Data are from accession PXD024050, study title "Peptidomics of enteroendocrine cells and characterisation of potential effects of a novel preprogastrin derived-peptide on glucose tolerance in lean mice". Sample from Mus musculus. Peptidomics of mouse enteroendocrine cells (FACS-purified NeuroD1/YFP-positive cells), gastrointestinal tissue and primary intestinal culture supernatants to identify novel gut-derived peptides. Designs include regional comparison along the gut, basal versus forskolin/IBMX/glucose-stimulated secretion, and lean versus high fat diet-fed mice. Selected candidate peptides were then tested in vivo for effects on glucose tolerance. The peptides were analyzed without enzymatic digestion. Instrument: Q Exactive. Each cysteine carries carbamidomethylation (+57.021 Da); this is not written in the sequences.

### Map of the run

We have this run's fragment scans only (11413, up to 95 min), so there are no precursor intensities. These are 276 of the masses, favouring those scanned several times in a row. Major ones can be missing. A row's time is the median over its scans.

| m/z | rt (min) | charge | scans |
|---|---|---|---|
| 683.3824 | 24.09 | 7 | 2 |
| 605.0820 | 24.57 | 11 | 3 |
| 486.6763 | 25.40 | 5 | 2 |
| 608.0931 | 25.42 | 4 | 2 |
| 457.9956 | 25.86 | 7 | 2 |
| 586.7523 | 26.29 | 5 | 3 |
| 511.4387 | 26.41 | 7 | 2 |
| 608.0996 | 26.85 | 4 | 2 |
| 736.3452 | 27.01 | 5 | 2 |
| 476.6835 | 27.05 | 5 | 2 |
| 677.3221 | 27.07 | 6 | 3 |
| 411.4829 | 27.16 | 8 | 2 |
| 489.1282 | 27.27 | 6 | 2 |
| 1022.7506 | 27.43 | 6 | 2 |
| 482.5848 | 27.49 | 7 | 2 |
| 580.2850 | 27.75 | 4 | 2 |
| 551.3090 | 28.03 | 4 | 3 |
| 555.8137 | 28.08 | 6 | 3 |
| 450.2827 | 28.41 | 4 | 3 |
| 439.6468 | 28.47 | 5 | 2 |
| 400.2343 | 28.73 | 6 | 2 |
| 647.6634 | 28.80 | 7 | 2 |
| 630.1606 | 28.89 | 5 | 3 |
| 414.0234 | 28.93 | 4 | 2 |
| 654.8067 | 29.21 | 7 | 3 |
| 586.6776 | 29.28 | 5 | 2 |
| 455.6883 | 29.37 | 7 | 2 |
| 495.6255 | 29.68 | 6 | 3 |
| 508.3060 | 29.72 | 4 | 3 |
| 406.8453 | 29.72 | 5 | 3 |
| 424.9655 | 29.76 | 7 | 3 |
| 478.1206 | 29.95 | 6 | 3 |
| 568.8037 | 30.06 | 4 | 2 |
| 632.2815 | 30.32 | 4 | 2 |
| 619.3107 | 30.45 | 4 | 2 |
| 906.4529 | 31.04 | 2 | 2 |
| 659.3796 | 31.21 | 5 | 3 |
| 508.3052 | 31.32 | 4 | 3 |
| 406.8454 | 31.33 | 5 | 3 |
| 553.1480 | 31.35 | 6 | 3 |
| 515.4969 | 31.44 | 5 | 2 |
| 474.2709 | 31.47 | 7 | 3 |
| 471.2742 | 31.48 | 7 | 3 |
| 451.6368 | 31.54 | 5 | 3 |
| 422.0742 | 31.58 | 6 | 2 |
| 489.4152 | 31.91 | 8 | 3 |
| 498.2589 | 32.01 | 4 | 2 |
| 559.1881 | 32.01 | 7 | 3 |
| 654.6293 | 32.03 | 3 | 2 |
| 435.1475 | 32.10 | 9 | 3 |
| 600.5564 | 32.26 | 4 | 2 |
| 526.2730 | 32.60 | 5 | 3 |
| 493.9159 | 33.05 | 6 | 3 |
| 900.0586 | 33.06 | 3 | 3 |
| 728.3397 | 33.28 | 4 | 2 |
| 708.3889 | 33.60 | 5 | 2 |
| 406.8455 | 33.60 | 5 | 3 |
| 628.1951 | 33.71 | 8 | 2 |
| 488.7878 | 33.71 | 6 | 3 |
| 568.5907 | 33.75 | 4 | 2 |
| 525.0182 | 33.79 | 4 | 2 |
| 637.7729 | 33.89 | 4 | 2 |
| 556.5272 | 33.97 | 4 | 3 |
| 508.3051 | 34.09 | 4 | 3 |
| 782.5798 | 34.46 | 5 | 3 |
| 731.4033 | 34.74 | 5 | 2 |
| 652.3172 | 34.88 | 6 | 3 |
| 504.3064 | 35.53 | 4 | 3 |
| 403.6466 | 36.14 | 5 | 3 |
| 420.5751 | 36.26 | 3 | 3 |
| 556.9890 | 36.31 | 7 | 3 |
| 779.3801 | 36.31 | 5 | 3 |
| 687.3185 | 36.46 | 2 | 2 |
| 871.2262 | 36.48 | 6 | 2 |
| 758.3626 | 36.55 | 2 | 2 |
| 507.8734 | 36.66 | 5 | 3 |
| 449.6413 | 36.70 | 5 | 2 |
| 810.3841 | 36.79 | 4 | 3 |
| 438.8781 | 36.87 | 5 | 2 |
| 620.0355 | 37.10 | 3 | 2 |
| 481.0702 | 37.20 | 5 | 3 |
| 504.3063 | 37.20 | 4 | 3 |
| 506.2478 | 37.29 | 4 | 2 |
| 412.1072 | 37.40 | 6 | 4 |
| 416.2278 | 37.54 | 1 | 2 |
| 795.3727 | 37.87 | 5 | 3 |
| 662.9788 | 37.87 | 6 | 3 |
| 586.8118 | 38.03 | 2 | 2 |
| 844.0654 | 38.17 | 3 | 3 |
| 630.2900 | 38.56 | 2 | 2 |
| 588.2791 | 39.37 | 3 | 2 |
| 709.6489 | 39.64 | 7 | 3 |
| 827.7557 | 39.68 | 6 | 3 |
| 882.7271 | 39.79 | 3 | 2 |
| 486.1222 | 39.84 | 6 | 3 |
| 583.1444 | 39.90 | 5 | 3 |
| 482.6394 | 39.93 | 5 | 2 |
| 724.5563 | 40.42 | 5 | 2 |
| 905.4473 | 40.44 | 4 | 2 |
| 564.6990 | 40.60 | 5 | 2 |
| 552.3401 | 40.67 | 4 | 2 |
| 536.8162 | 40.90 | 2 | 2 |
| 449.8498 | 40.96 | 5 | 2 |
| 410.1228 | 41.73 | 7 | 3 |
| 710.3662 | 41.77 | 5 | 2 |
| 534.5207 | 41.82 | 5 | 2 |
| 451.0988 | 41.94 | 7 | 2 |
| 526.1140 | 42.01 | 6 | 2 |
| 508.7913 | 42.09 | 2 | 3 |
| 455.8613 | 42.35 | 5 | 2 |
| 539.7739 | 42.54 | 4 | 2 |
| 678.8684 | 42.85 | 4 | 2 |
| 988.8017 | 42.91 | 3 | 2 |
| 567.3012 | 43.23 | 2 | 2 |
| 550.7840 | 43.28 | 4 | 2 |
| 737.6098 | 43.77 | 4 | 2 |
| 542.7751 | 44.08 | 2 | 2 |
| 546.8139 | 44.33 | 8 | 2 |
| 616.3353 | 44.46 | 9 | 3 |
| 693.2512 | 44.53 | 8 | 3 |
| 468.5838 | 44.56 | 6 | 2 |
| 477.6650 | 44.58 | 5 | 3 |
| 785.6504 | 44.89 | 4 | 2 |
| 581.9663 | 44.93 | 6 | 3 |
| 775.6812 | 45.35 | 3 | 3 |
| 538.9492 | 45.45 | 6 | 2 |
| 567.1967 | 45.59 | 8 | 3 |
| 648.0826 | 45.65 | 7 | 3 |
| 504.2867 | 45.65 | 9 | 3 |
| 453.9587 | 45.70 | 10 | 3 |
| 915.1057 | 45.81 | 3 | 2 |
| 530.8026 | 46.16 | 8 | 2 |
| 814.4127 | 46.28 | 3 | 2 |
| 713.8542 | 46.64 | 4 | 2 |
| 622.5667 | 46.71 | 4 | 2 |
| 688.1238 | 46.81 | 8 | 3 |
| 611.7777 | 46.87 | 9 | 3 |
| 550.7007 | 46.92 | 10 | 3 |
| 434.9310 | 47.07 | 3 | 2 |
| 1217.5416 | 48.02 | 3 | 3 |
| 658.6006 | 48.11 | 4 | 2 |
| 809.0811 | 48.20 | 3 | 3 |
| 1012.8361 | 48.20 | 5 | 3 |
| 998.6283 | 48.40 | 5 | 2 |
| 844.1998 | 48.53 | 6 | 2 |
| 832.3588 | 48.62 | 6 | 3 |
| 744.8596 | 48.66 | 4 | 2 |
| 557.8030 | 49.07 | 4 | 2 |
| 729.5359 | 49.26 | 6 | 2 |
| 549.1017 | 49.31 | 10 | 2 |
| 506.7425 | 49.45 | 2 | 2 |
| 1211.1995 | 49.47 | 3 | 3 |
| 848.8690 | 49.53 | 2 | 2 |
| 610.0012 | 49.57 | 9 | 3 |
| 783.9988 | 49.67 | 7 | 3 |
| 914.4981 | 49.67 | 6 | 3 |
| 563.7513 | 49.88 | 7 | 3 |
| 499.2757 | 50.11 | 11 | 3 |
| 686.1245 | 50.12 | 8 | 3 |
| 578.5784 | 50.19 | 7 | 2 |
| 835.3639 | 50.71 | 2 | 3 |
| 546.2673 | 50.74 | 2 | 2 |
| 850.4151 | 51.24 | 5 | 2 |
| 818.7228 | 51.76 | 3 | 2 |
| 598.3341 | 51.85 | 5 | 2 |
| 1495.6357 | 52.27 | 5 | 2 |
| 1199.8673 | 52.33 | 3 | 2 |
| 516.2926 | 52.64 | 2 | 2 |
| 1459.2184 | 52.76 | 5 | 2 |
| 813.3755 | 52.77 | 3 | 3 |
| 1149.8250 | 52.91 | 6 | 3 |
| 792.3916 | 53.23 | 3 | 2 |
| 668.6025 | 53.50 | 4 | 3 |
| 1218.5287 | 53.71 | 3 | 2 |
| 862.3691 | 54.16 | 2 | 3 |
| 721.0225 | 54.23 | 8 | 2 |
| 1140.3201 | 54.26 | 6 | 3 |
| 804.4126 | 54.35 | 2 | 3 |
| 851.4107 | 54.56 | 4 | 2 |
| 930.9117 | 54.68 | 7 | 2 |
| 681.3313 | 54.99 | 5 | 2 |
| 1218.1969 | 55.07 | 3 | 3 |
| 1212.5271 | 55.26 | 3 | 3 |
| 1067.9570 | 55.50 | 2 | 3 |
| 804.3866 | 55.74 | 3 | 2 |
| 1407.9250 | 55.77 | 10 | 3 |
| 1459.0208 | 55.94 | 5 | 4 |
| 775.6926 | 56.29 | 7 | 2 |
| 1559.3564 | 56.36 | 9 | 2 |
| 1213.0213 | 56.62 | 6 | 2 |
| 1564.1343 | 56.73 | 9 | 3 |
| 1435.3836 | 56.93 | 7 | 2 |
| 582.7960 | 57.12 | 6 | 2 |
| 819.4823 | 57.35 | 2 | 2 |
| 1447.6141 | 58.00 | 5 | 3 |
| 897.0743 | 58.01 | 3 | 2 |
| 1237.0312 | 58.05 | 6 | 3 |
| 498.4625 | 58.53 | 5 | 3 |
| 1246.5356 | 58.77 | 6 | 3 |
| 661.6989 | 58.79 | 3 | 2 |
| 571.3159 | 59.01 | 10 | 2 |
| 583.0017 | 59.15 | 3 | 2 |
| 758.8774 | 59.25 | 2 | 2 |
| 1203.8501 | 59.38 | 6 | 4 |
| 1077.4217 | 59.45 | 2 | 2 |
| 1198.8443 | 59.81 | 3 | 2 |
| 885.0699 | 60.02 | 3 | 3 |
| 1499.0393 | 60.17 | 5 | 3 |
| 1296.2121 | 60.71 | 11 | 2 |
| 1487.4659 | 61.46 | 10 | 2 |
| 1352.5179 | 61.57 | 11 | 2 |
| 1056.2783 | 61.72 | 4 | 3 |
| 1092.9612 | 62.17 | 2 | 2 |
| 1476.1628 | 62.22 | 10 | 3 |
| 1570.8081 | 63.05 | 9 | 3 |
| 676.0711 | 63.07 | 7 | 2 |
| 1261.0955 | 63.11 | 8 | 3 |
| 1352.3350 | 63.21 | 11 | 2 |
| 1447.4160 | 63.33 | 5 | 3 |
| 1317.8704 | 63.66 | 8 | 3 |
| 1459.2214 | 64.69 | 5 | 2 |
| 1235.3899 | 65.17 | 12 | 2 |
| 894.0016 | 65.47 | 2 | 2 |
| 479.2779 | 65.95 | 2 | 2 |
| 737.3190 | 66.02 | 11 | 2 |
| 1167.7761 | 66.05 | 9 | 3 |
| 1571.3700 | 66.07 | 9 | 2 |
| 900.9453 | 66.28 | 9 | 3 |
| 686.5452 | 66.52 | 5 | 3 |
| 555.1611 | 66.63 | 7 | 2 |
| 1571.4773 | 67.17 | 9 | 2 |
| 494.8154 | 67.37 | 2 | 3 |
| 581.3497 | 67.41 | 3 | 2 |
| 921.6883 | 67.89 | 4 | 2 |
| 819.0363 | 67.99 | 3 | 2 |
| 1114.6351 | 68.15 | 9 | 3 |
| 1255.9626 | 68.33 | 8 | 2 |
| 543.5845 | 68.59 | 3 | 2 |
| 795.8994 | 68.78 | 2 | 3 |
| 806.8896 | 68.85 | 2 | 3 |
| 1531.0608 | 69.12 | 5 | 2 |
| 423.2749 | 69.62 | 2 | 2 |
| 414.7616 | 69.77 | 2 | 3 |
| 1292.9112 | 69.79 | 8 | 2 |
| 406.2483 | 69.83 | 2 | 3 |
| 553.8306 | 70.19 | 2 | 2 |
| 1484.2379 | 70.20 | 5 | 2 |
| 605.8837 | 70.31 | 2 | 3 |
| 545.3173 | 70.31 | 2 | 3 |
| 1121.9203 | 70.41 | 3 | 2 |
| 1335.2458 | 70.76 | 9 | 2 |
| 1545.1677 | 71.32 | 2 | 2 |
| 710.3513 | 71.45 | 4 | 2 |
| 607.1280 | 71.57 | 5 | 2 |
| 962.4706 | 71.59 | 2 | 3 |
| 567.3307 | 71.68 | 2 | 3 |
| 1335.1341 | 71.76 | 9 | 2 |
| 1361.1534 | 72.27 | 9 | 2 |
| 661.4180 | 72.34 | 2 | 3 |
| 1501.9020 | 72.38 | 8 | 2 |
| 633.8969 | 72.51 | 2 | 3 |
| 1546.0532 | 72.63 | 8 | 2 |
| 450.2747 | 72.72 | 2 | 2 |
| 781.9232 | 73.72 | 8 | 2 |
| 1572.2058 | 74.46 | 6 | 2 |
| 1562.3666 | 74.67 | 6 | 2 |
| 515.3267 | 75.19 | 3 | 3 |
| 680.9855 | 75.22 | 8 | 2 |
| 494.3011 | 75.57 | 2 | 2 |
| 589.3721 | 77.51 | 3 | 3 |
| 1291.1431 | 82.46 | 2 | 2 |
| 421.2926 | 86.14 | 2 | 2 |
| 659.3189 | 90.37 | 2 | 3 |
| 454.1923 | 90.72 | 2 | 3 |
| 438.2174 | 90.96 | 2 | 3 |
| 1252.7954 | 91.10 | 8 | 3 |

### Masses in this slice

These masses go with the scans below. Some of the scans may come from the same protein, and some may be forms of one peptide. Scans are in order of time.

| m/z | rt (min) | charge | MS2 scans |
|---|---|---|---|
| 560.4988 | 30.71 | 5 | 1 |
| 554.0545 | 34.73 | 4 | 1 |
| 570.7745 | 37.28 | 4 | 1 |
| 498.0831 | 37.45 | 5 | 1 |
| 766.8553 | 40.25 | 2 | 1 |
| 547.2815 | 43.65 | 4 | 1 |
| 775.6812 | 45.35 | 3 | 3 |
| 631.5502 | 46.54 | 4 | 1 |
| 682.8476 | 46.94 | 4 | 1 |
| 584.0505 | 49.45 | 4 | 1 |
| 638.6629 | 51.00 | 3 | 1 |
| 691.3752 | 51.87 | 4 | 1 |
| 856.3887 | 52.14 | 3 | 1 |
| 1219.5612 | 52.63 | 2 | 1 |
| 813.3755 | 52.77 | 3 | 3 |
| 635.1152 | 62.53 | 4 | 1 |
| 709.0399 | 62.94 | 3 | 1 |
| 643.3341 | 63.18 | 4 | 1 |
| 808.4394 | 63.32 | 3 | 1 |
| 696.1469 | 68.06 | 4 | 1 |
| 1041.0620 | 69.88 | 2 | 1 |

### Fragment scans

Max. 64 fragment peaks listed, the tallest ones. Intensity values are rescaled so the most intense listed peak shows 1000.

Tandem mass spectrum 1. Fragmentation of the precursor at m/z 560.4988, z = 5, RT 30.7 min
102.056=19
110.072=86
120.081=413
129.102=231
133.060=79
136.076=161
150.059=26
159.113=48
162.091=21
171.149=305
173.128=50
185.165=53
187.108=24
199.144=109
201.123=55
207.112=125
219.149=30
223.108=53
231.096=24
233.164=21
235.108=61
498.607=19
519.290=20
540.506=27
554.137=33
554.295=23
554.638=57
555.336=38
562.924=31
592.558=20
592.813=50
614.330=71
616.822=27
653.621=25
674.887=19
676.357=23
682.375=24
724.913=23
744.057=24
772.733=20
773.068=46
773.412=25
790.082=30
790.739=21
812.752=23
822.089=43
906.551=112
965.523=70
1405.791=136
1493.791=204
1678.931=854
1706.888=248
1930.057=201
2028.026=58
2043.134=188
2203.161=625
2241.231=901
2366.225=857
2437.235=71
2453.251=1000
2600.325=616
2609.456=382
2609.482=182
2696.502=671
Fragment annotation: [(102.056, "immonium E"), (110.072, "immonium H"), (120.081, "immonium F"), (136.076, "immonium Y"), (171.149, "a(2)"), (173.128, "internal IS-CO"), (199.144, "b(2)"), (201.123, "internal IS"), (207.112, "internal FS-CO"), (235.108, "internal FS"), (965.523, "y(14) 2+"), (1405.791, "y(10)-NH3"), (1930.057, "y(14)"), (2043.134, "y(15)"), (2203.161, "y(16)"), (2366.225, "y(17)"), (2453.251, "y(18)"), (2600.325, "y(19)")]
Best hit: VVFSYCISYKELKHERRRKYH - 90%
From: ATP synthase F(0) complex subunit f, mitochondrial (Atp5mf, P56135)

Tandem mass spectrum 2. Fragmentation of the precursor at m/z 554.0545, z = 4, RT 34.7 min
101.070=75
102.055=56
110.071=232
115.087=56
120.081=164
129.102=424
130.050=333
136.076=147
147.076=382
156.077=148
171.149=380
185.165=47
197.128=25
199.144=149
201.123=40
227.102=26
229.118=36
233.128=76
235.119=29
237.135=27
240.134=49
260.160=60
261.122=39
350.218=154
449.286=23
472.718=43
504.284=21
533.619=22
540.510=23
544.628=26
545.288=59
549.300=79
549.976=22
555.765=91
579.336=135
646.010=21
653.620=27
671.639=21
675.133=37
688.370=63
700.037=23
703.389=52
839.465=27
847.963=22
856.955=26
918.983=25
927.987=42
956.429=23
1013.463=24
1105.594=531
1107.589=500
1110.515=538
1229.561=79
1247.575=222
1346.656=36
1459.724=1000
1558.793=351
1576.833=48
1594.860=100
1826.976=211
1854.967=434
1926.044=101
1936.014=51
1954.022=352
Fragment annotation: [(101.070, "immonium Q"), (102.055, "a(1)"), (110.071, "immonium H"), (130.050, "y(1)-NH3"), (136.076, "immonium Y"), (147.076, "y(1)"), (201.123, "a(2)"), (229.118, "b(2)"), (260.160, "y(2)"), (918.983, "b(16)-H2O 2+"), (927.987, "b(16) 2+"), (1576.833, "b(14)-H2O"), (1594.860, "b(14)"), (1826.976, "a(16)"), (1854.967, "b(16)"), (1926.044, "a(17)"), (1936.014, "b(17)-H2O"), (1954.022, "b(17)")]
Best hit: EVVKDKAGPHKEIYPYVIQ - 90%
From: Cytochrome c oxidase subunit 5A, mitochondrial (Cox5a, P12787)

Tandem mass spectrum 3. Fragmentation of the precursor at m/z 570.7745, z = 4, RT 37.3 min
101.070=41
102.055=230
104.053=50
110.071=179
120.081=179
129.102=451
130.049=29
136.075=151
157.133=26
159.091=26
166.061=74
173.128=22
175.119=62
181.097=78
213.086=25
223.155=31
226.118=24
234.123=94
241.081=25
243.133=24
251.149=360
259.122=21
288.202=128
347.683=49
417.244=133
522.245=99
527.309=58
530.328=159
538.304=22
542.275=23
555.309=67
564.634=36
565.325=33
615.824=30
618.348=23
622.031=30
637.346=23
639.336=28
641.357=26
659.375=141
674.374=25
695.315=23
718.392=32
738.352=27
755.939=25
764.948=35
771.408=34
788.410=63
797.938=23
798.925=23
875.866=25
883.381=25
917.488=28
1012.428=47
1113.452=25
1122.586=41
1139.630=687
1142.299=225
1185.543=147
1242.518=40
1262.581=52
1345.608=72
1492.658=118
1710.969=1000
Fragment annotation: [(101.070, "immonium Q"), (102.055, "immonium E"), (110.071, "immonium H"), (175.119, "y(1)"), (223.155, "a(2)"), (251.149, "b(2)"), (288.202, "y(2)"), (417.244, "y(3)"), (530.328, "y(4)"), (641.357, "y(5)-H2O"), (659.375, "y(5)"), (738.352, "y(12) 2+"), (788.410, "y(6)"), (875.866, "b(15) 2+"), (1262.581, "b(11)"), (1345.608, "b(12)-H2O"), (1492.658, "b(13)")]
Best hit: LHPEDRGQAEETEEELEIR - 99%
From: Appetite-regulating hormone (Ghrl, Q9EQX0)

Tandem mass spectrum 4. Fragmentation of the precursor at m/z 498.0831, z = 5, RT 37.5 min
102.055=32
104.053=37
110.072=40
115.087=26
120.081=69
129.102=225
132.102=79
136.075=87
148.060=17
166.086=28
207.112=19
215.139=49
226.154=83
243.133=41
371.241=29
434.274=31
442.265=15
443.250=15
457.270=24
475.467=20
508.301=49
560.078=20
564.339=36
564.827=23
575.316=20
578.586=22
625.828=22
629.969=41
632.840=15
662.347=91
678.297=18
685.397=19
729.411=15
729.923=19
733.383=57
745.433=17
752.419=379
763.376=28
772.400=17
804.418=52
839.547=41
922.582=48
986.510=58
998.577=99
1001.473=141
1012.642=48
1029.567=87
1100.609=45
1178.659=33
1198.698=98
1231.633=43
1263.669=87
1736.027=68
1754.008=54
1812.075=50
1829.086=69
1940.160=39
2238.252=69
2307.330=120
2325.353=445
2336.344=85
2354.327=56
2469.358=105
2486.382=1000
Fragment annotation: [(102.055, "immonium E"), (104.053, "immonium M"), (132.102, "y(1)"), (136.075, "immonium Y"), (434.274, "b(7) 2+"), (475.467, "y(21) 5+"), (575.316, "y(5)"), (662.347, "y(6)"), (729.411, "b(12) 2+"), (733.383, "y(7)"), (804.418, "y(8)"), (998.577, "b(8)"), (1029.567, "y(10)"), (1100.609, "y(11)"), (1263.669, "y(12)"), (1754.008, "b(15)"), (2486.382, "precursor")]
Best hit: IRKINELMPKYAPKAASARTDL - 90%
From: Mesencephalic astrocyte-derived neurotrophic factor (Manf, Q9CXI5)

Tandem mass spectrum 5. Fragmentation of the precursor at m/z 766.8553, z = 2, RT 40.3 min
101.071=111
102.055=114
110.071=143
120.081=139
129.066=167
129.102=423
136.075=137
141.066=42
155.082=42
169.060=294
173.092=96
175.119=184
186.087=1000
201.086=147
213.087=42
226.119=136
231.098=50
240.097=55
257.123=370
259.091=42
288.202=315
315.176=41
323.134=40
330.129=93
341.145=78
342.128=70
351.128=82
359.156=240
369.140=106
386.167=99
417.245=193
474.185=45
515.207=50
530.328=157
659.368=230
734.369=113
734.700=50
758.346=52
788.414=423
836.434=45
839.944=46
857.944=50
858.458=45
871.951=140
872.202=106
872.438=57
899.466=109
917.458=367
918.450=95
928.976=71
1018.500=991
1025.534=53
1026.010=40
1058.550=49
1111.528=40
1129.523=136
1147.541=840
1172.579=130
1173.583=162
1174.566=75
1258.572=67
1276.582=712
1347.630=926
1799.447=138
Relative to scan 3, the neutral mass is about 747.37 Da lighter. The peaks in common include scan 3's y(1), y(2), y(3), y(4), y(5) and y(6). Moved by the same mass: scan 3's b(11) to 515.207 (b(5) here).
Fragment annotation: [(101.071, "immonium Q"), (102.055, "immonium E"), (169.060, "b(2)-NH3"), (173.092, "internal AE-CO"), (175.119, "y(1)"), (186.087, "b(2)"), (201.086, "internal AE"), (213.087, "internal ET-H2O"), (231.098, "internal ET"), (240.097, "b(3)-NH3"), (257.123, "b(3)"), (259.091, "internal EE"), (288.202, "y(2)"), (330.129, "internal AEE"), (369.140, "b(4)-NH3"), (386.167, "b(4)"), (417.245, "y(3)"), (515.207, "b(5)"), (530.328, "y(4)"), (659.368, "y(5)"), (758.346, "precursor-NH3 2+"), (788.414, "y(6)"), (917.458, "y(7)"), (1018.500, "y(8)"), (1129.523, "y(9)-H2O"), (1147.541, "y(9)"), (1258.572, "y(10)-H2O"), (1276.582, "y(10)"), (1347.630, "y(11)")]
Best hit: GQAEETEEELEIR - 99%
From: Appetite-regulating hormone (Ghrl, Q9EQX0)

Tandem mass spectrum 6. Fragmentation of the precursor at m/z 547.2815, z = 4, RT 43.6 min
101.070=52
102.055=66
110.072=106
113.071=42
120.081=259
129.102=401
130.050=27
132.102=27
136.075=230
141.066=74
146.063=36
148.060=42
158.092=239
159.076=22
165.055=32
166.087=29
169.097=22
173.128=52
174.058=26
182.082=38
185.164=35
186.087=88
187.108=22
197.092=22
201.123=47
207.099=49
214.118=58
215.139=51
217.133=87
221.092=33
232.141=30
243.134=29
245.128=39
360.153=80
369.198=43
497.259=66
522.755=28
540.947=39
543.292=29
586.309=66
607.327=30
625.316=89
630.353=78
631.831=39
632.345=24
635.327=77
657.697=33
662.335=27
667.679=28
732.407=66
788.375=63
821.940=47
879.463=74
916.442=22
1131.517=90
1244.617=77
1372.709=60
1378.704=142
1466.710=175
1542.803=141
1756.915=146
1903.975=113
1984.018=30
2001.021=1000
Fragment annotation: [(101.070, "immonium Q"), (110.072, "immonium H"), (120.081, "immonium F"), (136.075, "immonium Y"), (158.092, "a(2)"), (169.097, "internal AP"), (173.128, "internal LS-CO"), (186.087, "b(2)"), (201.123, "internal LS"), (217.133, "internal PF-CO"), (232.141, "y(2)"), (245.128, "internal PF"), (360.153, "internal PFD"), (369.198, "y(3)"), (497.259, "y(4)"), (522.755, "y(9) 2+"), (586.309, "y(16) 3+"), (625.316, "y(5)"), (635.327, "y(17) 3+"), (667.679, "y(18) 3+"), (788.375, "y(6)"), (916.442, "y(7)"), (1131.517, "y(10)"), (1244.617, "y(11)"), (1372.709, "y(12)"), (1542.803, "y(14)"), (1756.915, "y(16)"), (1903.975, "y(17)"), (1984.018, "y(18)-NH3"), (2001.021, "y(18)")]
Best hit: NAPFDVGIKLSGAQYQQHGR - 99%
From: Appetite-regulating hormone (Ghrl, Q9EQX0)

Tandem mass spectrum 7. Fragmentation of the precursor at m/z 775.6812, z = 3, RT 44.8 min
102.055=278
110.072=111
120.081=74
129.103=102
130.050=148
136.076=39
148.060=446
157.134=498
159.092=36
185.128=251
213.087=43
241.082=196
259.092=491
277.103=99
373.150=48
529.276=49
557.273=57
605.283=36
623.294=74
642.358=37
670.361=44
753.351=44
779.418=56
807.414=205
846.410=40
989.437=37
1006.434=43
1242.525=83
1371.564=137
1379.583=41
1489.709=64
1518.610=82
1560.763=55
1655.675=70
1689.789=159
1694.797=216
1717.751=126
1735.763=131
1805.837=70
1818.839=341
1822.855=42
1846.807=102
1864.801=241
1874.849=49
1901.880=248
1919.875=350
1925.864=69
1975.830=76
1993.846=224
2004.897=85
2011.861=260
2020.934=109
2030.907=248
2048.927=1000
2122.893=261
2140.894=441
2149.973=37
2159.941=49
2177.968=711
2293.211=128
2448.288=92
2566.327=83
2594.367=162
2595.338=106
Fragment annotation: [(102.055, "immonium E"), (110.072, "immonium H"), (130.050, "y(1)-H2O"), (148.060, "y(1)"), (157.134, "a(2)"), (159.092, "immonium W"), (185.128, "b(2)"), (259.092, "y(2)-H2O"), (277.103, "y(2)"), (373.150, "internal EGW"), (529.276, "a(5)"), (557.273, "b(5)"), (642.358, "a(6)"), (670.361, "b(6)"), (779.418, "a(7)"), (807.414, "b(7)"), (1006.434, "y(17) 2+"), (1489.709, "b(13)"), (1518.610, "y(13)"), (1560.763, "b(14)"), (1655.675, "y(14)"), (1689.789, "b(15)"), (1818.839, "b(16)"), (1901.880, "b(17)-H2O"), (1919.875, "b(17)"), (1993.846, "y(17)-H2O"), (2011.861, "y(17)"), (2020.934, "a(18)"), (2030.907, "b(18)-H2O"), (2048.927, "b(18)"), (2122.893, "y(18)-H2O"), (2140.894, "y(18)"), (2149.973, "a(19)"), (2177.968, "b(19)")]
Best hit: ALEGWLHPEDRGQAEETEEE - 99%
From: Appetite-regulating hormone (Ghrl, Q9EQX0)

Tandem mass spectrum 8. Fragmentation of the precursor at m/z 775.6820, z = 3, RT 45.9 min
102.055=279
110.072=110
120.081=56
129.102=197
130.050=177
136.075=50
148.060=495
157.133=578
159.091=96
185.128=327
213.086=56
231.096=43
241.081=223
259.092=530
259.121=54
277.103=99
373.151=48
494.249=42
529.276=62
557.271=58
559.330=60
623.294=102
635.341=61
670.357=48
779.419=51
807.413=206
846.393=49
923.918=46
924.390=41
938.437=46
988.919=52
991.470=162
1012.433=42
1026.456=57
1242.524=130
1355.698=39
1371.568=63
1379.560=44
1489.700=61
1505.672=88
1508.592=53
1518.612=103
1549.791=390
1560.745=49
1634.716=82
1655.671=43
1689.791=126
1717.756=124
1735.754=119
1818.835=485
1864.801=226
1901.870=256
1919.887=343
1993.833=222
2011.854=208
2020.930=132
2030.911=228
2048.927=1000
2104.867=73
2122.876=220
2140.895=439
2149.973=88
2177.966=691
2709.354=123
The same precursor as scan 7. Recurring here: that scan's b(18), b(19), y(1), y(2), y(13), y(14), y(17) and y(18).
Fragment annotation: [(102.055, "immonium E"), (110.072, "immonium H"), (130.050, "y(1)-H2O"), (148.060, "y(1)"), (157.133, "a(2)"), (159.091, "immonium W"), (185.128, "b(2)"), (213.086, "internal ET-H2O"), (231.096, "internal ET"), (259.092, "y(2)-H2O"), (277.103, "y(2)"), (373.151, "internal EGW"), (494.249, "internal GWLH"), (529.276, "a(5)"), (557.271, "b(5)"), (670.357, "b(6)"), (779.419, "a(7)"), (807.413, "b(7)"), (1489.700, "b(13)"), (1518.612, "y(13)"), (1560.745, "b(14)"), (1655.671, "y(14)"), (1689.791, "b(15)"), (1818.835, "b(16)"), (1901.870, "b(17)-H2O"), (1919.887, "b(17)"), (1993.833, "y(17)-H2O"), (2011.854, "y(17)"), (2020.930, "a(18)"), (2030.911, "b(18)-H2O"), (2048.927, "b(18)"), (2122.876, "y(18)-H2O"), (2140.895, "y(18)"), (2149.973, "a(19)"), (2177.966, "b(19)")]
Best hit: ALEGWLHPEDRGQAEETEEE - 99%
From: Appetite-regulating hormone (Ghrl, Q9EQX0)

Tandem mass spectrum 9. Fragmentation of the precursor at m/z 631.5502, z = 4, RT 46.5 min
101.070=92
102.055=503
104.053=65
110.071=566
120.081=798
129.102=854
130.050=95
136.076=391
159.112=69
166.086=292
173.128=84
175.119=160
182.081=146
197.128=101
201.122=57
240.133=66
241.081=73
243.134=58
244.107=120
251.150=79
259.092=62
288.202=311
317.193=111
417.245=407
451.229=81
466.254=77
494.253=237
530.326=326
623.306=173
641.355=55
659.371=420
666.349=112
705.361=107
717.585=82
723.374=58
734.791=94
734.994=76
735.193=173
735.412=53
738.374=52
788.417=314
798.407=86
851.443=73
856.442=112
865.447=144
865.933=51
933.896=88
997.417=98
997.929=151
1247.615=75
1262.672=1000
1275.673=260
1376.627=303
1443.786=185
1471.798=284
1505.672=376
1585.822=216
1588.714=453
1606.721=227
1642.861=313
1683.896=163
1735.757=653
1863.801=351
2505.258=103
Against scan 3, the neutral mass is about 243.10 Da heavier. Shared peaks include that scan's y(1), y(2), y(3), y(4), y(5) and y(6). Shifted by that mass, divided by the ion's charge: that scan's b(2) to 494.253 (b(4) here), b(11) to 1505.672 (b(13) here), b(13) to 1735.757 (b(15) here), b(15) 2+ to 997.417 (b(17) 2+ here).
Fragment annotation: [(101.070, "immonium Q"), (102.055, "immonium E"), (110.071, "immonium H"), (175.119, "y(1)"), (244.107, "b(2)"), (288.202, "y(2)"), (417.245, "y(3)"), (466.254, "a(4)"), (494.253, "b(4)"), (530.326, "y(4)"), (641.355, "y(5)-H2O"), (659.371, "y(5)"), (788.417, "y(6)"), (997.417, "b(17) 2+"), (1247.615, "b(11)"), (1376.627, "b(12)"), (1505.672, "b(13)"), (1588.714, "b(14)-H2O"), (1606.721, "b(14)"), (1735.757, "b(15)")]
Best hit: GWLHPEDRGQAEETEEELEIR - 99%
From: Appetite-regulating hormone (Ghrl, Q9EQX0)

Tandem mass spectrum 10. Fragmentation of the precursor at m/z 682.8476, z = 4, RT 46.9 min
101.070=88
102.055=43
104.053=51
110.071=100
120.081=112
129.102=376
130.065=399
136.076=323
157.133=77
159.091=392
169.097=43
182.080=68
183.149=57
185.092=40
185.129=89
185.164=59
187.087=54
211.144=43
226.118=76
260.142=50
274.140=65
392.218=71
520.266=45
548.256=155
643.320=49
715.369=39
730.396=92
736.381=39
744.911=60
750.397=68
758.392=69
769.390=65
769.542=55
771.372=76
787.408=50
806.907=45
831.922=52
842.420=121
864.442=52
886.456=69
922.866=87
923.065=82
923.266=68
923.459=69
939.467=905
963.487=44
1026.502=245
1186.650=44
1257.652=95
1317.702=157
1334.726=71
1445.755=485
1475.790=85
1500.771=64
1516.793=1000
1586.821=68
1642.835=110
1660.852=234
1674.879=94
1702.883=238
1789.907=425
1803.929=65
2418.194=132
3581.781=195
Fragment annotation: [(101.070, "immonium Q"), (102.055, "immonium E"), (104.053, "immonium M"), (110.071, "immonium H"), (136.076, "immonium Y"), (159.091, "immonium W"), (169.097, "internal PA"), (182.080, "y(1)"), (183.149, "internal PI-CO"), (185.092, "internal SP"), (211.144, "internal PI"), (260.142, "b(2)"), (392.218, "y(3)"), (548.256, "internal PAQNH"), (643.320, "y(5)"), (750.397, "b(13)-NH3 2+"), (771.372, "y(6)"), (842.420, "y(7)"), (886.456, "b(15)-H2O 2+"), (939.467, "y(8)"), (1026.502, "y(9)"), (1186.650, "b(10)"), (1317.702, "b(11)"), (1445.755, "b(12)"), (1516.793, "b(13)"), (1674.879, "a(14)"), (1702.883, "b(14)"), (1789.907, "b(15)")]
Best hit: MKLKEIDRTAMQAWSPAQNHPIY - 98%
From: Protein transport protein Sec31A (Sec31a, Q3UPL0)

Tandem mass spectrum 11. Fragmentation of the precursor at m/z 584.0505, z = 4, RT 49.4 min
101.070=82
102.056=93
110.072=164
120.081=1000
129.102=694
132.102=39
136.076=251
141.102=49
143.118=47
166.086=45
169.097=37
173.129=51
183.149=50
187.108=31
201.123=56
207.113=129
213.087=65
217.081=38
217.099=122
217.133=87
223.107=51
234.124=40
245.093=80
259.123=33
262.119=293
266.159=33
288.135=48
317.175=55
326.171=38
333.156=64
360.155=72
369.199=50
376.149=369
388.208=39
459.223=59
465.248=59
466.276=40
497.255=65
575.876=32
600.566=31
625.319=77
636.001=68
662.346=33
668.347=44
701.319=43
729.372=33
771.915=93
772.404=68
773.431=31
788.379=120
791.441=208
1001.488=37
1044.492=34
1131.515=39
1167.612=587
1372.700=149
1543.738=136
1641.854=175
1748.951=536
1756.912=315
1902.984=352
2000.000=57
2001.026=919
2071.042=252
Compared with scan 6, the neutral mass is about 147.08 Da heavier. Shared peaks include scan 6's y(3), y(4), y(5), y(6), y(10), y(12), y(16) and y(18). Moved by the same mass: that scan's b(2) to 333.156 (b(3) here).
Fragment annotation: [(101.070, "immonium Q"), (110.072, "immonium H"), (120.081, "immonium F"), (136.076, "immonium Y"), (141.102, "internal AP-CO"), (169.097, "internal AP"), (173.129, "internal LS-CO"), (201.123, "internal LS"), (234.124, "a(2)"), (245.093, "b(2)-NH3"), (262.119, "b(2)"), (333.156, "b(3)"), (360.155, "internal PFD"), (369.199, "y(3)"), (459.223, "internal PFDV"), (497.255, "y(4)"), (625.319, "y(5)"), (729.372, "y(20) 3+"), (771.915, "y(14) 2+"), (788.379, "y(6)"), (1044.492, "y(9)"), (1131.515, "y(10)"), (1372.700, "y(12)"), (1641.854, "y(15)"), (1756.912, "y(16)"), (2001.026, "y(18)")]
Best hit: FNAPFDVGIKLSGAQYQQHGR - 99%
From: Appetite-regulating hormone (Ghrl, Q9EQX0)

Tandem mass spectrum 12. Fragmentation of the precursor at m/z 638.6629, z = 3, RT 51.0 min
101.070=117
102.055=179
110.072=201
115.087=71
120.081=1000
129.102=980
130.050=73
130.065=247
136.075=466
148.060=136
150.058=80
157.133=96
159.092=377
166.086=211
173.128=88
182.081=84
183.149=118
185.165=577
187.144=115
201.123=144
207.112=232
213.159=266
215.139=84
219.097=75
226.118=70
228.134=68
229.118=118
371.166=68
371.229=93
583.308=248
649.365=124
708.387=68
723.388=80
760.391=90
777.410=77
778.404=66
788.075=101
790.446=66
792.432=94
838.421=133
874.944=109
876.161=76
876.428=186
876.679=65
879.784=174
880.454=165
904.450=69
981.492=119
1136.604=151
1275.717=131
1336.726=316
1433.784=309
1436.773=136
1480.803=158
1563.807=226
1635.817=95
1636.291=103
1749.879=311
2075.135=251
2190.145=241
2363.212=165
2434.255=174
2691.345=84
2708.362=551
Fragment annotation: [(101.070, "immonium Q"), (102.055, "immonium E"), (120.081, "immonium F"), (166.086, "y(1)"), (371.229, "b(3)"), (583.308, "b(5)"), (777.410, "y(7)"), (874.944, "b(16) 2+"), (1563.807, "b(14)")]
Best hit: KELPDPQESIQRAAANF - 90%
From: Serotransferrin (TF, Q29443, Bos taurus), a common contaminant

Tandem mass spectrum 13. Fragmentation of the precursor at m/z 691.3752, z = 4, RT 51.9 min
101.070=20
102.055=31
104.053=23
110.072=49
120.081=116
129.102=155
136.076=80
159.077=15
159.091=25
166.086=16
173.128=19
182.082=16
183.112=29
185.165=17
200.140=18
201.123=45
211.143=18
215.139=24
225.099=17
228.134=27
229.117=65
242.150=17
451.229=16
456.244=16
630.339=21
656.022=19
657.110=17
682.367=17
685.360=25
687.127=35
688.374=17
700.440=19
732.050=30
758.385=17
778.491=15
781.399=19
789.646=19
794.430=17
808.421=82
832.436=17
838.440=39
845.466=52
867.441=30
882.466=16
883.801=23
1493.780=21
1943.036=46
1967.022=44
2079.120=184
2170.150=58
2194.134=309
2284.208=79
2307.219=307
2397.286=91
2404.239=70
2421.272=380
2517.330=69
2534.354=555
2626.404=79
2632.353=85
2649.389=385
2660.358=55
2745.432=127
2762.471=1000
Fragment annotation: [(101.070, "immonium Q"), (102.055, "immonium E"), (110.072, "immonium H"), (120.081, "immonium F"), (200.140, "internal LN-CO"), (201.123, "a(2)"), (211.143, "internal LP"), (228.134, "internal LN"), (229.117, "b(2)"), (456.244, "b(4)"), (656.022, "y(17) 3+"), (687.127, "precursor-NH3 4+"), (732.050, "y(19) 3+"), (781.399, "y(6)"), (838.440, "y(7)"), (845.466, "y(22) 3+"), (867.441, "b(8)-NH3"), (883.801, "y(23) 3+"), (2079.120, "y(18)"), (2194.134, "y(19)"), (2307.219, "y(20)"), (2404.239, "y(21)-NH3"), (2421.272, "y(21)"), (2517.330, "y(22)-NH3"), (2534.354, "y(22)"), (2632.353, "y(23)-NH3"), (2649.389, "y(23)"), (2762.471, "precursor")]
Best hit: LDLNLDLSKFRLPQPSSGRESPRH - 90%
From: NADH dehydrogenase [ubiquinone] flavoprotein 3, mitochondrial (Ndufv3, Q8BK30)

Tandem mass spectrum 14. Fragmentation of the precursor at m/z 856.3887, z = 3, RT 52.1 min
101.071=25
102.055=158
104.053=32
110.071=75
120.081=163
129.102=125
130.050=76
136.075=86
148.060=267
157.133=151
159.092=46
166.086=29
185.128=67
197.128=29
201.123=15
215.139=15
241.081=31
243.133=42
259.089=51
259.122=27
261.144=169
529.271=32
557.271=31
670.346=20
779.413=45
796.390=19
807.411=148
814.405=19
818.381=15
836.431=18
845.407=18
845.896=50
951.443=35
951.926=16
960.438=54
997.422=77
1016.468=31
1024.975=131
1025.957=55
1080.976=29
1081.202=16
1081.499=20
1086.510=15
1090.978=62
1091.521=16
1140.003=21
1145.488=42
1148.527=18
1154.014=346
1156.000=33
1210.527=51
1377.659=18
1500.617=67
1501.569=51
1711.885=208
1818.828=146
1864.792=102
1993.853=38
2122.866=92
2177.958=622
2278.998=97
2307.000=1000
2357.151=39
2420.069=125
Against scan 8, the neutral mass is about 242.12 Da heavier. Recurring here: scan 8's b(2), b(5), b(6), b(7), b(16), b(19) and y(1).
Fragment annotation: [(101.071, "immonium Q"), (102.055, "immonium E"), (110.071, "immonium H"), (130.050, "y(1)-H2O"), (148.060, "y(1)"), (157.133, "a(2)"), (159.092, "immonium W"), (185.128, "b(2)"), (241.081, "internal EE-H2O"), (243.133, "y(2)-H2O"), (259.089, "internal EE"), (261.144, "y(2)"), (529.271, "a(5)"), (557.271, "b(5)"), (670.346, "b(6)"), (779.413, "a(7)"), (807.411, "b(7)"), (845.407, "b(15) 2+"), (951.443, "b(17)-H2O 2+"), (951.926, "b(17)-NH3 2+"), (960.438, "b(17) 2+"), (997.422, "y(17)-NH3 2+"), (1016.468, "b(18)-NH3 2+"), (1024.975, "b(18) 2+"), (1080.976, "b(19)-NH3 2+"), (1145.488, "b(20)-NH3 2+"), (1148.527, "b(10)"), (1154.014, "b(20) 2+"), (1818.828, "b(16)"), (1993.853, "y(17)-NH3"), (2177.958, "b(19)"), (2278.998, "a(20)"), (2307.000, "b(20)"), (2420.069, "b(21)")]
Best hit: ALEGWLHPEDRGQAEETEEELE - 99%
From: Appetite-regulating hormone (Ghrl, Q9EQX0)

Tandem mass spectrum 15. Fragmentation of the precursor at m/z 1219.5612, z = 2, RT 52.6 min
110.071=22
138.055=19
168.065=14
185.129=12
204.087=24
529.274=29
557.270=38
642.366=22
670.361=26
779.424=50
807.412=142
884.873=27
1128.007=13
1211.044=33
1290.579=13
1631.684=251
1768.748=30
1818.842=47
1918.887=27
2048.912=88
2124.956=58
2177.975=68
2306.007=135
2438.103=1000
Relative to scan 8, this peptide measures about 113.08 Da heavier. The peaks in common include that scan's b(2), b(5), b(6), b(7), b(16), b(18) and b(19). Moved by the same mass: scan 8's y(13) to 1631.684 (y(14) here), y(14) to 1768.748 (y(15) here), y(17) to 2124.956 (y(18) here).
Fragment annotation: [(110.071, "immonium H"), (185.129, "b(2)"), (529.274, "a(5)"), (557.270, "b(5)"), (670.361, "b(6)"), (807.412, "b(7)"), (884.873, "y(15) 2+"), (1211.044, "precursor-NH3 2+"), (1290.579, "y(11)"), (1631.684, "y(14)"), (1768.748, "y(15)"), (1818.842, "b(16)"), (2048.912, "b(18)"), (2124.956, "y(18)"), (2177.975, "b(19)"), (2438.103, "precursor")]
Best hit: ALEGWLHPEDRGQAEETEEEL - 90%
From: Appetite-regulating hormone (Ghrl, Q9EQX0)

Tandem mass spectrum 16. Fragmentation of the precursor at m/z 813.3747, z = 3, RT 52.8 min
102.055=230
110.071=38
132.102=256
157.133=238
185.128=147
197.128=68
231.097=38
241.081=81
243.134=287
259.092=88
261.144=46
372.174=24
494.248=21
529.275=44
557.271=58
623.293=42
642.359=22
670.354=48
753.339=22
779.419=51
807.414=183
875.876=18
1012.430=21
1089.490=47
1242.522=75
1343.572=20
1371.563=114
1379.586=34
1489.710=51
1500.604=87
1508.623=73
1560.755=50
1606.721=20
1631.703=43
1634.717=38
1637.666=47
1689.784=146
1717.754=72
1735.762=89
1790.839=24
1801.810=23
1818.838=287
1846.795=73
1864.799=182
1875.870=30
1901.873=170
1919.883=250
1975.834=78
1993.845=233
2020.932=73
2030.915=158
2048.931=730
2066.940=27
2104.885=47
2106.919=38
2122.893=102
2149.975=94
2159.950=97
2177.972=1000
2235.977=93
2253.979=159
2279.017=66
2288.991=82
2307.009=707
The same neutral mass as scan 15, in a different charge state and at about the same time. Shared peaks include scan 15's b(2), b(5), b(6), b(7), b(16), b(18), b(19) and y(14).
Fragment annotation: [(102.055, "immonium E"), (110.071, "immonium H"), (132.102, "y(1)"), (157.133, "a(2)"), (185.128, "b(2)"), (231.097, "internal ET"), (241.081, "internal EE-H2O"), (243.134, "y(2)-H2O"), (259.092, "internal EE"), (261.144, "y(2)"), (372.174, "y(3)-H2O"), (494.248, "internal GWLH"), (529.275, "a(5)"), (557.271, "b(5)"), (642.359, "a(6)"), (670.354, "b(6)"), (779.419, "a(7)"), (807.414, "b(7)"), (875.876, "y(15)-H2O 2+"), (1089.490, "b(19) 2+"), (1489.710, "b(13)"), (1560.755, "b(14)"), (1631.703, "y(14)"), (1689.784, "b(15)"), (1790.839, "a(16)"), (1801.810, "b(16)-NH3"), (1818.838, "b(16)"), (1901.873, "b(17)-H2O"), (1919.883, "b(17)"), (2020.932, "a(18)"), (2030.915, "b(18)-H2O"), (2048.931, "b(18)"), (2106.919, "y(18)-H2O"), (2149.975, "a(19)"), (2159.950, "b(19)-H2O"), (2177.972, "b(19)"), (2235.977, "y(19)-H2O"), (2253.979, "y(19)"), (2279.017, "a(20)"), (2288.991, "b(20)-H2O"), (2307.009, "b(20)")]
Best hit: ALEGWLHPEDRGQAEETEEEL - 99%
From: Appetite-regulating hormone (Ghrl, Q9EQX0)

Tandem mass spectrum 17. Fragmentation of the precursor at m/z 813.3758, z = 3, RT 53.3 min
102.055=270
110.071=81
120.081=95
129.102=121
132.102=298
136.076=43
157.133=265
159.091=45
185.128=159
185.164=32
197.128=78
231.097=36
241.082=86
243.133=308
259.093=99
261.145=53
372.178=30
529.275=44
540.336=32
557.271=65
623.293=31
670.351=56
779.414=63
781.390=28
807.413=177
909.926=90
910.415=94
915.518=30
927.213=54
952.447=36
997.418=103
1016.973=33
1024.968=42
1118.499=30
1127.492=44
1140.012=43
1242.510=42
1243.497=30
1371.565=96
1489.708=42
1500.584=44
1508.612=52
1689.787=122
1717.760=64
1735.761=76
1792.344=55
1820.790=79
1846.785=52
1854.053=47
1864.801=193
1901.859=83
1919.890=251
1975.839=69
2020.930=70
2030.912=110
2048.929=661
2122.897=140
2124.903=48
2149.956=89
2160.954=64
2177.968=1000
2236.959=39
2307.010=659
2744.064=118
The same neutral mass as scan 15, in a different charge state. The peaks in common include scan 15's b(2), b(5), b(6), b(7), b(18) and b(19).
Fragment annotation: [(102.055, "immonium E"), (110.071, "immonium H"), (132.102, "y(1)"), (157.133, "a(2)"), (159.091, "immonium W"), (185.128, "b(2)"), (231.097, "internal ET"), (241.082, "internal EE-H2O"), (243.133, "y(2)-H2O"), (259.093, "internal EE"), (261.145, "y(2)"), (372.178, "y(3)-H2O"), (529.275, "a(5)"), (557.271, "b(5)"), (670.351, "b(6)"), (779.414, "a(7)"), (807.413, "b(7)"), (909.926, "b(16) 2+"), (1024.968, "b(18) 2+"), (1118.499, "y(19)-H2O 2+"), (1127.492, "y(19) 2+"), (1489.708, "b(13)"), (1689.787, "b(15)"), (1864.801, "y(16)-NH3"), (1901.859, "b(17)-H2O"), (1919.890, "b(17)"), (2020.930, "a(18)"), (2030.912, "b(18)-H2O"), (2048.929, "b(18)"), (2160.954, "b(19)-NH3"), (2177.968, "b(19)"), (2236.959, "y(19)-NH3"), (2307.010, "b(20)")]
Best hit: ALEGWLHPEDRGQAEETEEEL - 99%
From: Appetite-regulating hormone (Ghrl, Q9EQX0)

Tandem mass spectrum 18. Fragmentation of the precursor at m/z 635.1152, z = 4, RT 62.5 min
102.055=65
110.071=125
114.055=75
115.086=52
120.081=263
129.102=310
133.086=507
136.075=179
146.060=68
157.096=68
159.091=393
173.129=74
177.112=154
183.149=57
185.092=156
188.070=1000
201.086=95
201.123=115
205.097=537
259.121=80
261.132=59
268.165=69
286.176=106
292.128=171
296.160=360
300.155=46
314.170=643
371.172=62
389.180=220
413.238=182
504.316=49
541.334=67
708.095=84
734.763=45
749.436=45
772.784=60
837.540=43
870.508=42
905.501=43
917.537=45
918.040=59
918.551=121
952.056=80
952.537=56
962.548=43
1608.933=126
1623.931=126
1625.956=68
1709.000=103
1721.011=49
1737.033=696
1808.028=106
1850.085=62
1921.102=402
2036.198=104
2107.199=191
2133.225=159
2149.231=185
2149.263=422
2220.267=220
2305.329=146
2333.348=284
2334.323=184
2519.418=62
Fragment annotation: [(102.055, "immonium E"), (114.055, "b(1)"), (157.096, "internal PS-CO"), (159.091, "immonium W"), (173.129, "internal SL-CO"), (185.092, "internal PS"), (201.086, "b(2)"), (201.123, "internal SL"), (205.097, "y(1)"), (286.176, "a(3)"), (292.128, "y(2)"), (296.160, "b(3)-H2O"), (300.155, "internal LGE"), (314.170, "b(3)"), (371.172, "y(3)-H2O"), (389.180, "y(3)"), (413.238, "b(4)"), (749.436, "b(20) 3+"), (1608.933, "b(14)"), (1737.033, "b(15)"), (2107.199, "y(18)-H2O"), (2149.263, "b(19)"), (2333.348, "b(21)")]
Best hit: [+42.0106]-ASLVPLKEKKLMEVKLGELPSW - 99%
From: ATP synthase F(0) complex subunit f, mitochondrial (Atp5mf, P56135)

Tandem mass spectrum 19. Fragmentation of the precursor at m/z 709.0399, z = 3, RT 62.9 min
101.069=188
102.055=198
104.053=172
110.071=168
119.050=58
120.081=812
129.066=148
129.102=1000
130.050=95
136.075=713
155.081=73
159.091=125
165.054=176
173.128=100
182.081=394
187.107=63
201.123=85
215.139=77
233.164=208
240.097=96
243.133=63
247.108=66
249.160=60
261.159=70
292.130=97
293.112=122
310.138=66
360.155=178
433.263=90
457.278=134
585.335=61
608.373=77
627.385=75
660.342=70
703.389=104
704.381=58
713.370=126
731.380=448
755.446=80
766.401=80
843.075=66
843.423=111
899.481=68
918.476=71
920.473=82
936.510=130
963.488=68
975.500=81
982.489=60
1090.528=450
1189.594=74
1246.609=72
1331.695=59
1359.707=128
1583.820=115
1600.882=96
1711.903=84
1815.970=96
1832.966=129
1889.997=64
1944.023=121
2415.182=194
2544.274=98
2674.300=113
Fragment annotation: [(102.055, "a(1)"), (120.081, "immonium F"), (129.066, "internal GA"), (136.075, "immonium Y"), (173.128, "internal LS-CO"), (182.081, "y(1)"), (201.123, "internal LS"), (215.139, "a(2)"), (243.133, "b(2)"), (292.130, "y(2)-H2O"), (293.112, "y(2)-NH3"), (310.138, "y(2)"), (360.155, "internal PFD"), (660.342, "b(5)"), (703.389, "a(6)"), (713.370, "b(6)-H2O"), (731.380, "b(6)"), (766.401, "y(7)"), (899.481, "b(17)-H2O 2+"), (936.510, "y(9)"), (975.500, "b(8)"), (1090.528, "b(9)"), (1189.594, "b(10)"), (1246.609, "b(11)"), (1331.695, "a(12)"), (1359.707, "b(12)"), (1600.882, "b(14)"), (1815.970, "b(17)"), (1944.023, "b(18)")]
Best hit: EIRFNAPFDVGIKLSGAQY - 99%
From: Appetite-regulating hormone (Ghrl, Q9EQX0)

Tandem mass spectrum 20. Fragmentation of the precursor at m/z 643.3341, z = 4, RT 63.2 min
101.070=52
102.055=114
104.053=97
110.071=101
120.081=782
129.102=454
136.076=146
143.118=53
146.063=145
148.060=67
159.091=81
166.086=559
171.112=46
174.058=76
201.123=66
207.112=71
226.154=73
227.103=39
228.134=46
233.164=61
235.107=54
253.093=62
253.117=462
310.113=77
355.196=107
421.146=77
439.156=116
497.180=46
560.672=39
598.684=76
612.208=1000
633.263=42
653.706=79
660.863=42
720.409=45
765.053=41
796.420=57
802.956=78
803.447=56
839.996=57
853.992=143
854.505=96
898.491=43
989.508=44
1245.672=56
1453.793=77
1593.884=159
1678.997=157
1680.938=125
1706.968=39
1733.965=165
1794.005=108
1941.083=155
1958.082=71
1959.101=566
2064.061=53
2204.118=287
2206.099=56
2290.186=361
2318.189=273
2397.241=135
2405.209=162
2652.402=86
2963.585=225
Fragment annotation: [(101.070, "immonium Q"), (102.055, "immonium E"), (104.053, "immonium M"), (110.071, "immonium H"), (120.081, "immonium F"), (143.118, "internal IG-CO"), (146.063, "a(1)"), (166.086, "y(1)"), (171.112, "internal IG"), (174.058, "b(1)"), (201.123, "internal LS"), (226.154, "internal PK"), (227.103, "internal EP"), (228.134, "internal IGG"), (235.107, "y(2)-H2O"), (253.093, "internal HD"), (253.117, "y(2)"), (310.113, "internal GHD"), (355.196, "internal PKE"), (439.156, "internal EGHD"), (497.180, "b(4)"), (612.208, "b(5)"), (653.706, "y(17) 3+"), (802.956, "y(14) 2+"), (1733.965, "y(15)"), (1941.083, "y(17)-H2O"), (1959.101, "y(17)"), (2290.186, "a(20)"), (2318.189, "b(20)"), (2397.241, "y(21)"), (2405.209, "b(21)")]
Best hit: [+42.0106]-MEGHDPKEPEQLRKLFIGGLSF - 90%
From: a variant or close relative of Heterogeneous nuclear ribonucleoprotein A3 (Hnrnpa3, Q8BG05)

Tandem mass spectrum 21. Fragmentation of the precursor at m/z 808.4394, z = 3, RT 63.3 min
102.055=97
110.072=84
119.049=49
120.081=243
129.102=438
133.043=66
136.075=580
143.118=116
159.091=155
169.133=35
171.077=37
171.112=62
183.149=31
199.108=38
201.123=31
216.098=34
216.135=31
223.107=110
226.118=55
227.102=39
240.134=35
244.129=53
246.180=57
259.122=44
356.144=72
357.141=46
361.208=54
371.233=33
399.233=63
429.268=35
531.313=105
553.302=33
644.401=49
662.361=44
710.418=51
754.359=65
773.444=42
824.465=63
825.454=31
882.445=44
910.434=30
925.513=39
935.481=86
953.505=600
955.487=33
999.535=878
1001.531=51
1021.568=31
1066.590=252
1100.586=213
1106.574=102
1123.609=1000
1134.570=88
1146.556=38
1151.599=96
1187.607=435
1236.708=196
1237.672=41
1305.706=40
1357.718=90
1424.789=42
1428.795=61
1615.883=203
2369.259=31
Fragment annotation: [(102.055, "a(1)"), (143.118, "internal LG-CO"), (171.112, "internal LG"), (199.108, "internal PT"), (201.123, "internal IS"), (216.135, "internal DK-CO"), (227.102, "internal PE"), (240.134, "b(4)-NH3 2+"), (244.129, "internal DK"), (246.180, "y(2)"), (356.144, "internal PEE"), (361.208, "y(3)"), (399.233, "b(3)"), (531.313, "y(5)"), (553.302, "b(10)-H2O 2+"), (644.401, "y(6)"), (662.361, "b(12) 2+"), (710.418, "b(6)"), (773.444, "y(7)"), (824.465, "b(7)"), (925.513, "a(8)"), (935.481, "b(8)-H2O"), (953.505, "b(8)"), (999.535, "y(9)"), (1066.590, "b(9)"), (1100.586, "y(10)"), (1106.574, "b(10)-NH3"), (1123.609, "b(10)"), (1187.607, "y(11)"), (1236.708, "b(11)"), (1305.706, "b(12)-H2O"), (1357.718, "y(13)"), (1424.789, "b(13)")]
Best hit: ELRPTLNELGISTPEELGLDKV - 99%
From: Cytochrome c oxidase subunit 5A, mitochondrial (Cox5a, P12787)

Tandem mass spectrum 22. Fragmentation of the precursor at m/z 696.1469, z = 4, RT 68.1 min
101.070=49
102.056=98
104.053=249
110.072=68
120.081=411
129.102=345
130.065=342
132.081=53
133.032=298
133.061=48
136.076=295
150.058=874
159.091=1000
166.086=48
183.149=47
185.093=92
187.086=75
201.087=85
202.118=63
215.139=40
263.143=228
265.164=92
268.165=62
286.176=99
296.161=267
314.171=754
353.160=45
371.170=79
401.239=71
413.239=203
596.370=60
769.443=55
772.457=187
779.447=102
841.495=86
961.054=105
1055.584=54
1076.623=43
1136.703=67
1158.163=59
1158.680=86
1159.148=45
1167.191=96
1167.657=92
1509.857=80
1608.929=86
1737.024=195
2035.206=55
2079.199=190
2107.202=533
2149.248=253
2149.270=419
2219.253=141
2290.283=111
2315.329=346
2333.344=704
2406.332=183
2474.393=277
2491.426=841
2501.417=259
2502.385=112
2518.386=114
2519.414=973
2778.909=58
Relative to scan 18, this peptide measures about 244.13 Da heavier. Recurring here: scan 18's b(2), b(3), b(4), b(14), b(15), b(19) and b(21).
Fragment annotation: [(102.056, "immonium E"), (104.053, "immonium M"), (150.058, "y(1)"), (159.091, "immonium W"), (185.093, "internal PS"), (201.087, "b(2)"), (263.143, "y(2)"), (286.176, "a(3)"), (296.161, "b(3)-H2O"), (314.171, "b(3)"), (353.160, "internal PSW-H2O"), (371.170, "internal PSW"), (413.239, "b(4)"), (1136.703, "b(10)"), (1158.163, "b(21)-H2O 2+"), (1158.680, "b(21)-NH3 2+"), (1167.191, "b(21) 2+"), (1509.857, "b(13)"), (1608.929, "b(14)"), (1737.024, "b(15)"), (2149.270, "b(19)"), (2315.329, "b(21)-H2O"), (2333.344, "b(21)"), (2491.426, "a(22)"), (2501.417, "b(22)-H2O"), (2502.385, "b(22)-NH3"), (2519.414, "b(22)")]
Best hit: [+42.0106]-ASLVPLKEKKLMEVKLGELPSWIM - 90%
From: ATP synthase F(0) complex subunit f, mitochondrial (Atp5mf, P56135)

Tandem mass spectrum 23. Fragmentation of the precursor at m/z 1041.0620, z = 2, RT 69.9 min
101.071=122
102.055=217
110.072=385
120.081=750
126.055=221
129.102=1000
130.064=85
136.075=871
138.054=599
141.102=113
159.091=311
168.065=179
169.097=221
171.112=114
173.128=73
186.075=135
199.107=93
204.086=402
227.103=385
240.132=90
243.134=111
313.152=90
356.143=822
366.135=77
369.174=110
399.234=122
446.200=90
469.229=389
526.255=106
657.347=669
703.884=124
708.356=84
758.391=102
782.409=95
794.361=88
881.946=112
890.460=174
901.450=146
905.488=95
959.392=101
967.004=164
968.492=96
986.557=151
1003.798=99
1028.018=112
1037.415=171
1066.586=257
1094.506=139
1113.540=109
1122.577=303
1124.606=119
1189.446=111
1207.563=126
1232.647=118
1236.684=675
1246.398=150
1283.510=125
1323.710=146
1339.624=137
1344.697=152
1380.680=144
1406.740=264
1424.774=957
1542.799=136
Against scan 21, this peptide measures about 342.19 Da lighter. Shared peaks include scan 21's b(3), b(9), b(11) and b(13). Shifted by that mass: scan 21's y(9) to 657.347 (y(6) here), y(10) to 758.391 (y(7) here).
Fragment annotation: [(102.055, "a(1)"), (171.112, "y(2)-H2O"), (243.134, "b(2)"), (356.143, "internal PEE"), (399.234, "b(3)"), (469.229, "internal PEEL"), (657.347, "y(6)"), (703.884, "b(13)-H2O 2+"), (758.391, "y(7)"), (881.946, "b(16)-NH3 2+"), (890.460, "b(16) 2+"), (967.004, "b(18)-NH3 2+"), (1066.586, "b(9)"), (1236.684, "b(11)"), (1323.710, "b(12)"), (1406.740, "b(13)-H2O"), (1424.774, "b(13)")]
Best hit: ELRPTLNELGISTPEELGL - 90%
From: Cytochrome c oxidase subunit 5A, mitochondrial (Cox5a, P12787)

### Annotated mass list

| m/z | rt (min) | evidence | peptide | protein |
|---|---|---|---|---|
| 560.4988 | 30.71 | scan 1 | VVFSYCISYKELKHERRRKYH | Atp5mf |
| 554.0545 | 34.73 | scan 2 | EVVKDKAGPHKEIYPYVIQ | Cox5a |
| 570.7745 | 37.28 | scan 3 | LHPEDRGQAEETEEELEIR | Ghrl |
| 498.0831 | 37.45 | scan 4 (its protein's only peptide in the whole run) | IRKINELMPKYAPKAASARTDL | Manf (rests on one peptide) |
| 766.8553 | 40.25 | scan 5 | GQAEETEEELEIR | Ghrl |
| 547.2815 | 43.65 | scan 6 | NAPFDVGIKLSGAQYQQHGR | Ghrl |
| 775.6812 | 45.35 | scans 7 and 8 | ALEGWLHPEDRGQAEETEEE | Ghrl |
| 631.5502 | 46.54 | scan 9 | GWLHPEDRGQAEETEEELEIR | Ghrl |
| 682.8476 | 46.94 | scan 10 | MKLKEIDRTAMQAWSPAQNHPIY | Sec31a |
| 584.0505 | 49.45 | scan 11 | FNAPFDVGIKLSGAQYQQHGR | Ghrl |
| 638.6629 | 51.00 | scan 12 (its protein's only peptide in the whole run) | KELPDPQESIQRAAANF | TF of Bos taurus, a contaminant (rests on one peptide) |
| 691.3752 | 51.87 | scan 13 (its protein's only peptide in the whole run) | LDLNLDLSKFRLPQPSSGRESPRH | Ndufv3 (rests on one peptide) |
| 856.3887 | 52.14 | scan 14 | ALEGWLHPEDRGQAEETEEELE | Ghrl |
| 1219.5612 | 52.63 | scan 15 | ALEGWLHPEDRGQAEETEEEL | Ghrl |
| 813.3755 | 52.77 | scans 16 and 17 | ALEGWLHPEDRGQAEETEEEL | Ghrl |
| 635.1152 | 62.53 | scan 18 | [+42.0106]-ASLVPLKEKKLMEVKLGELPSW | Atp5mf |
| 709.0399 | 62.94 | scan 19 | EIRFNAPFDVGIKLSGAQY | Ghrl |
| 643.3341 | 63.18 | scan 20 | [+42.0106]-MEGHDPKEPEQLRKLFIGGLSF | a variant or close relative of Hnrnpa3 |
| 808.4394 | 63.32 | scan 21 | ELRPTLNELGISTPEELGLDKV | Cox5a |
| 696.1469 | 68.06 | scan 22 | [+42.0106]-ASLVPLKEKKLMEVKLGELPSWIM | Atp5mf |
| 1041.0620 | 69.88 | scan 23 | ELRPTLNELGISTPEELGL | Cox5a |

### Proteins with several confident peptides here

- Scans 1, 18 and 22: 3 peptides of ATP synthase F(0) complex subunit f, mitochondrial (Atp5mf, P56135). These scans cover residues 2-25 and 68-88 of its 88 residues.
- Scans 2, 21 and 23: 3 peptides of Cytochrome c oxidase subunit 5A, mitochondrial (Cox5a, P12787). These scans cover residues 106-146 of its 146 residues.
- Scans 3, 5, 6, 7, 8, 9, 11, 14, 15, 16, 17 and 19: 9 peptides of Appetite-regulating hormone (Ghrl, Q9EQX0). These scans cover residues 52-96 of its 117 residues.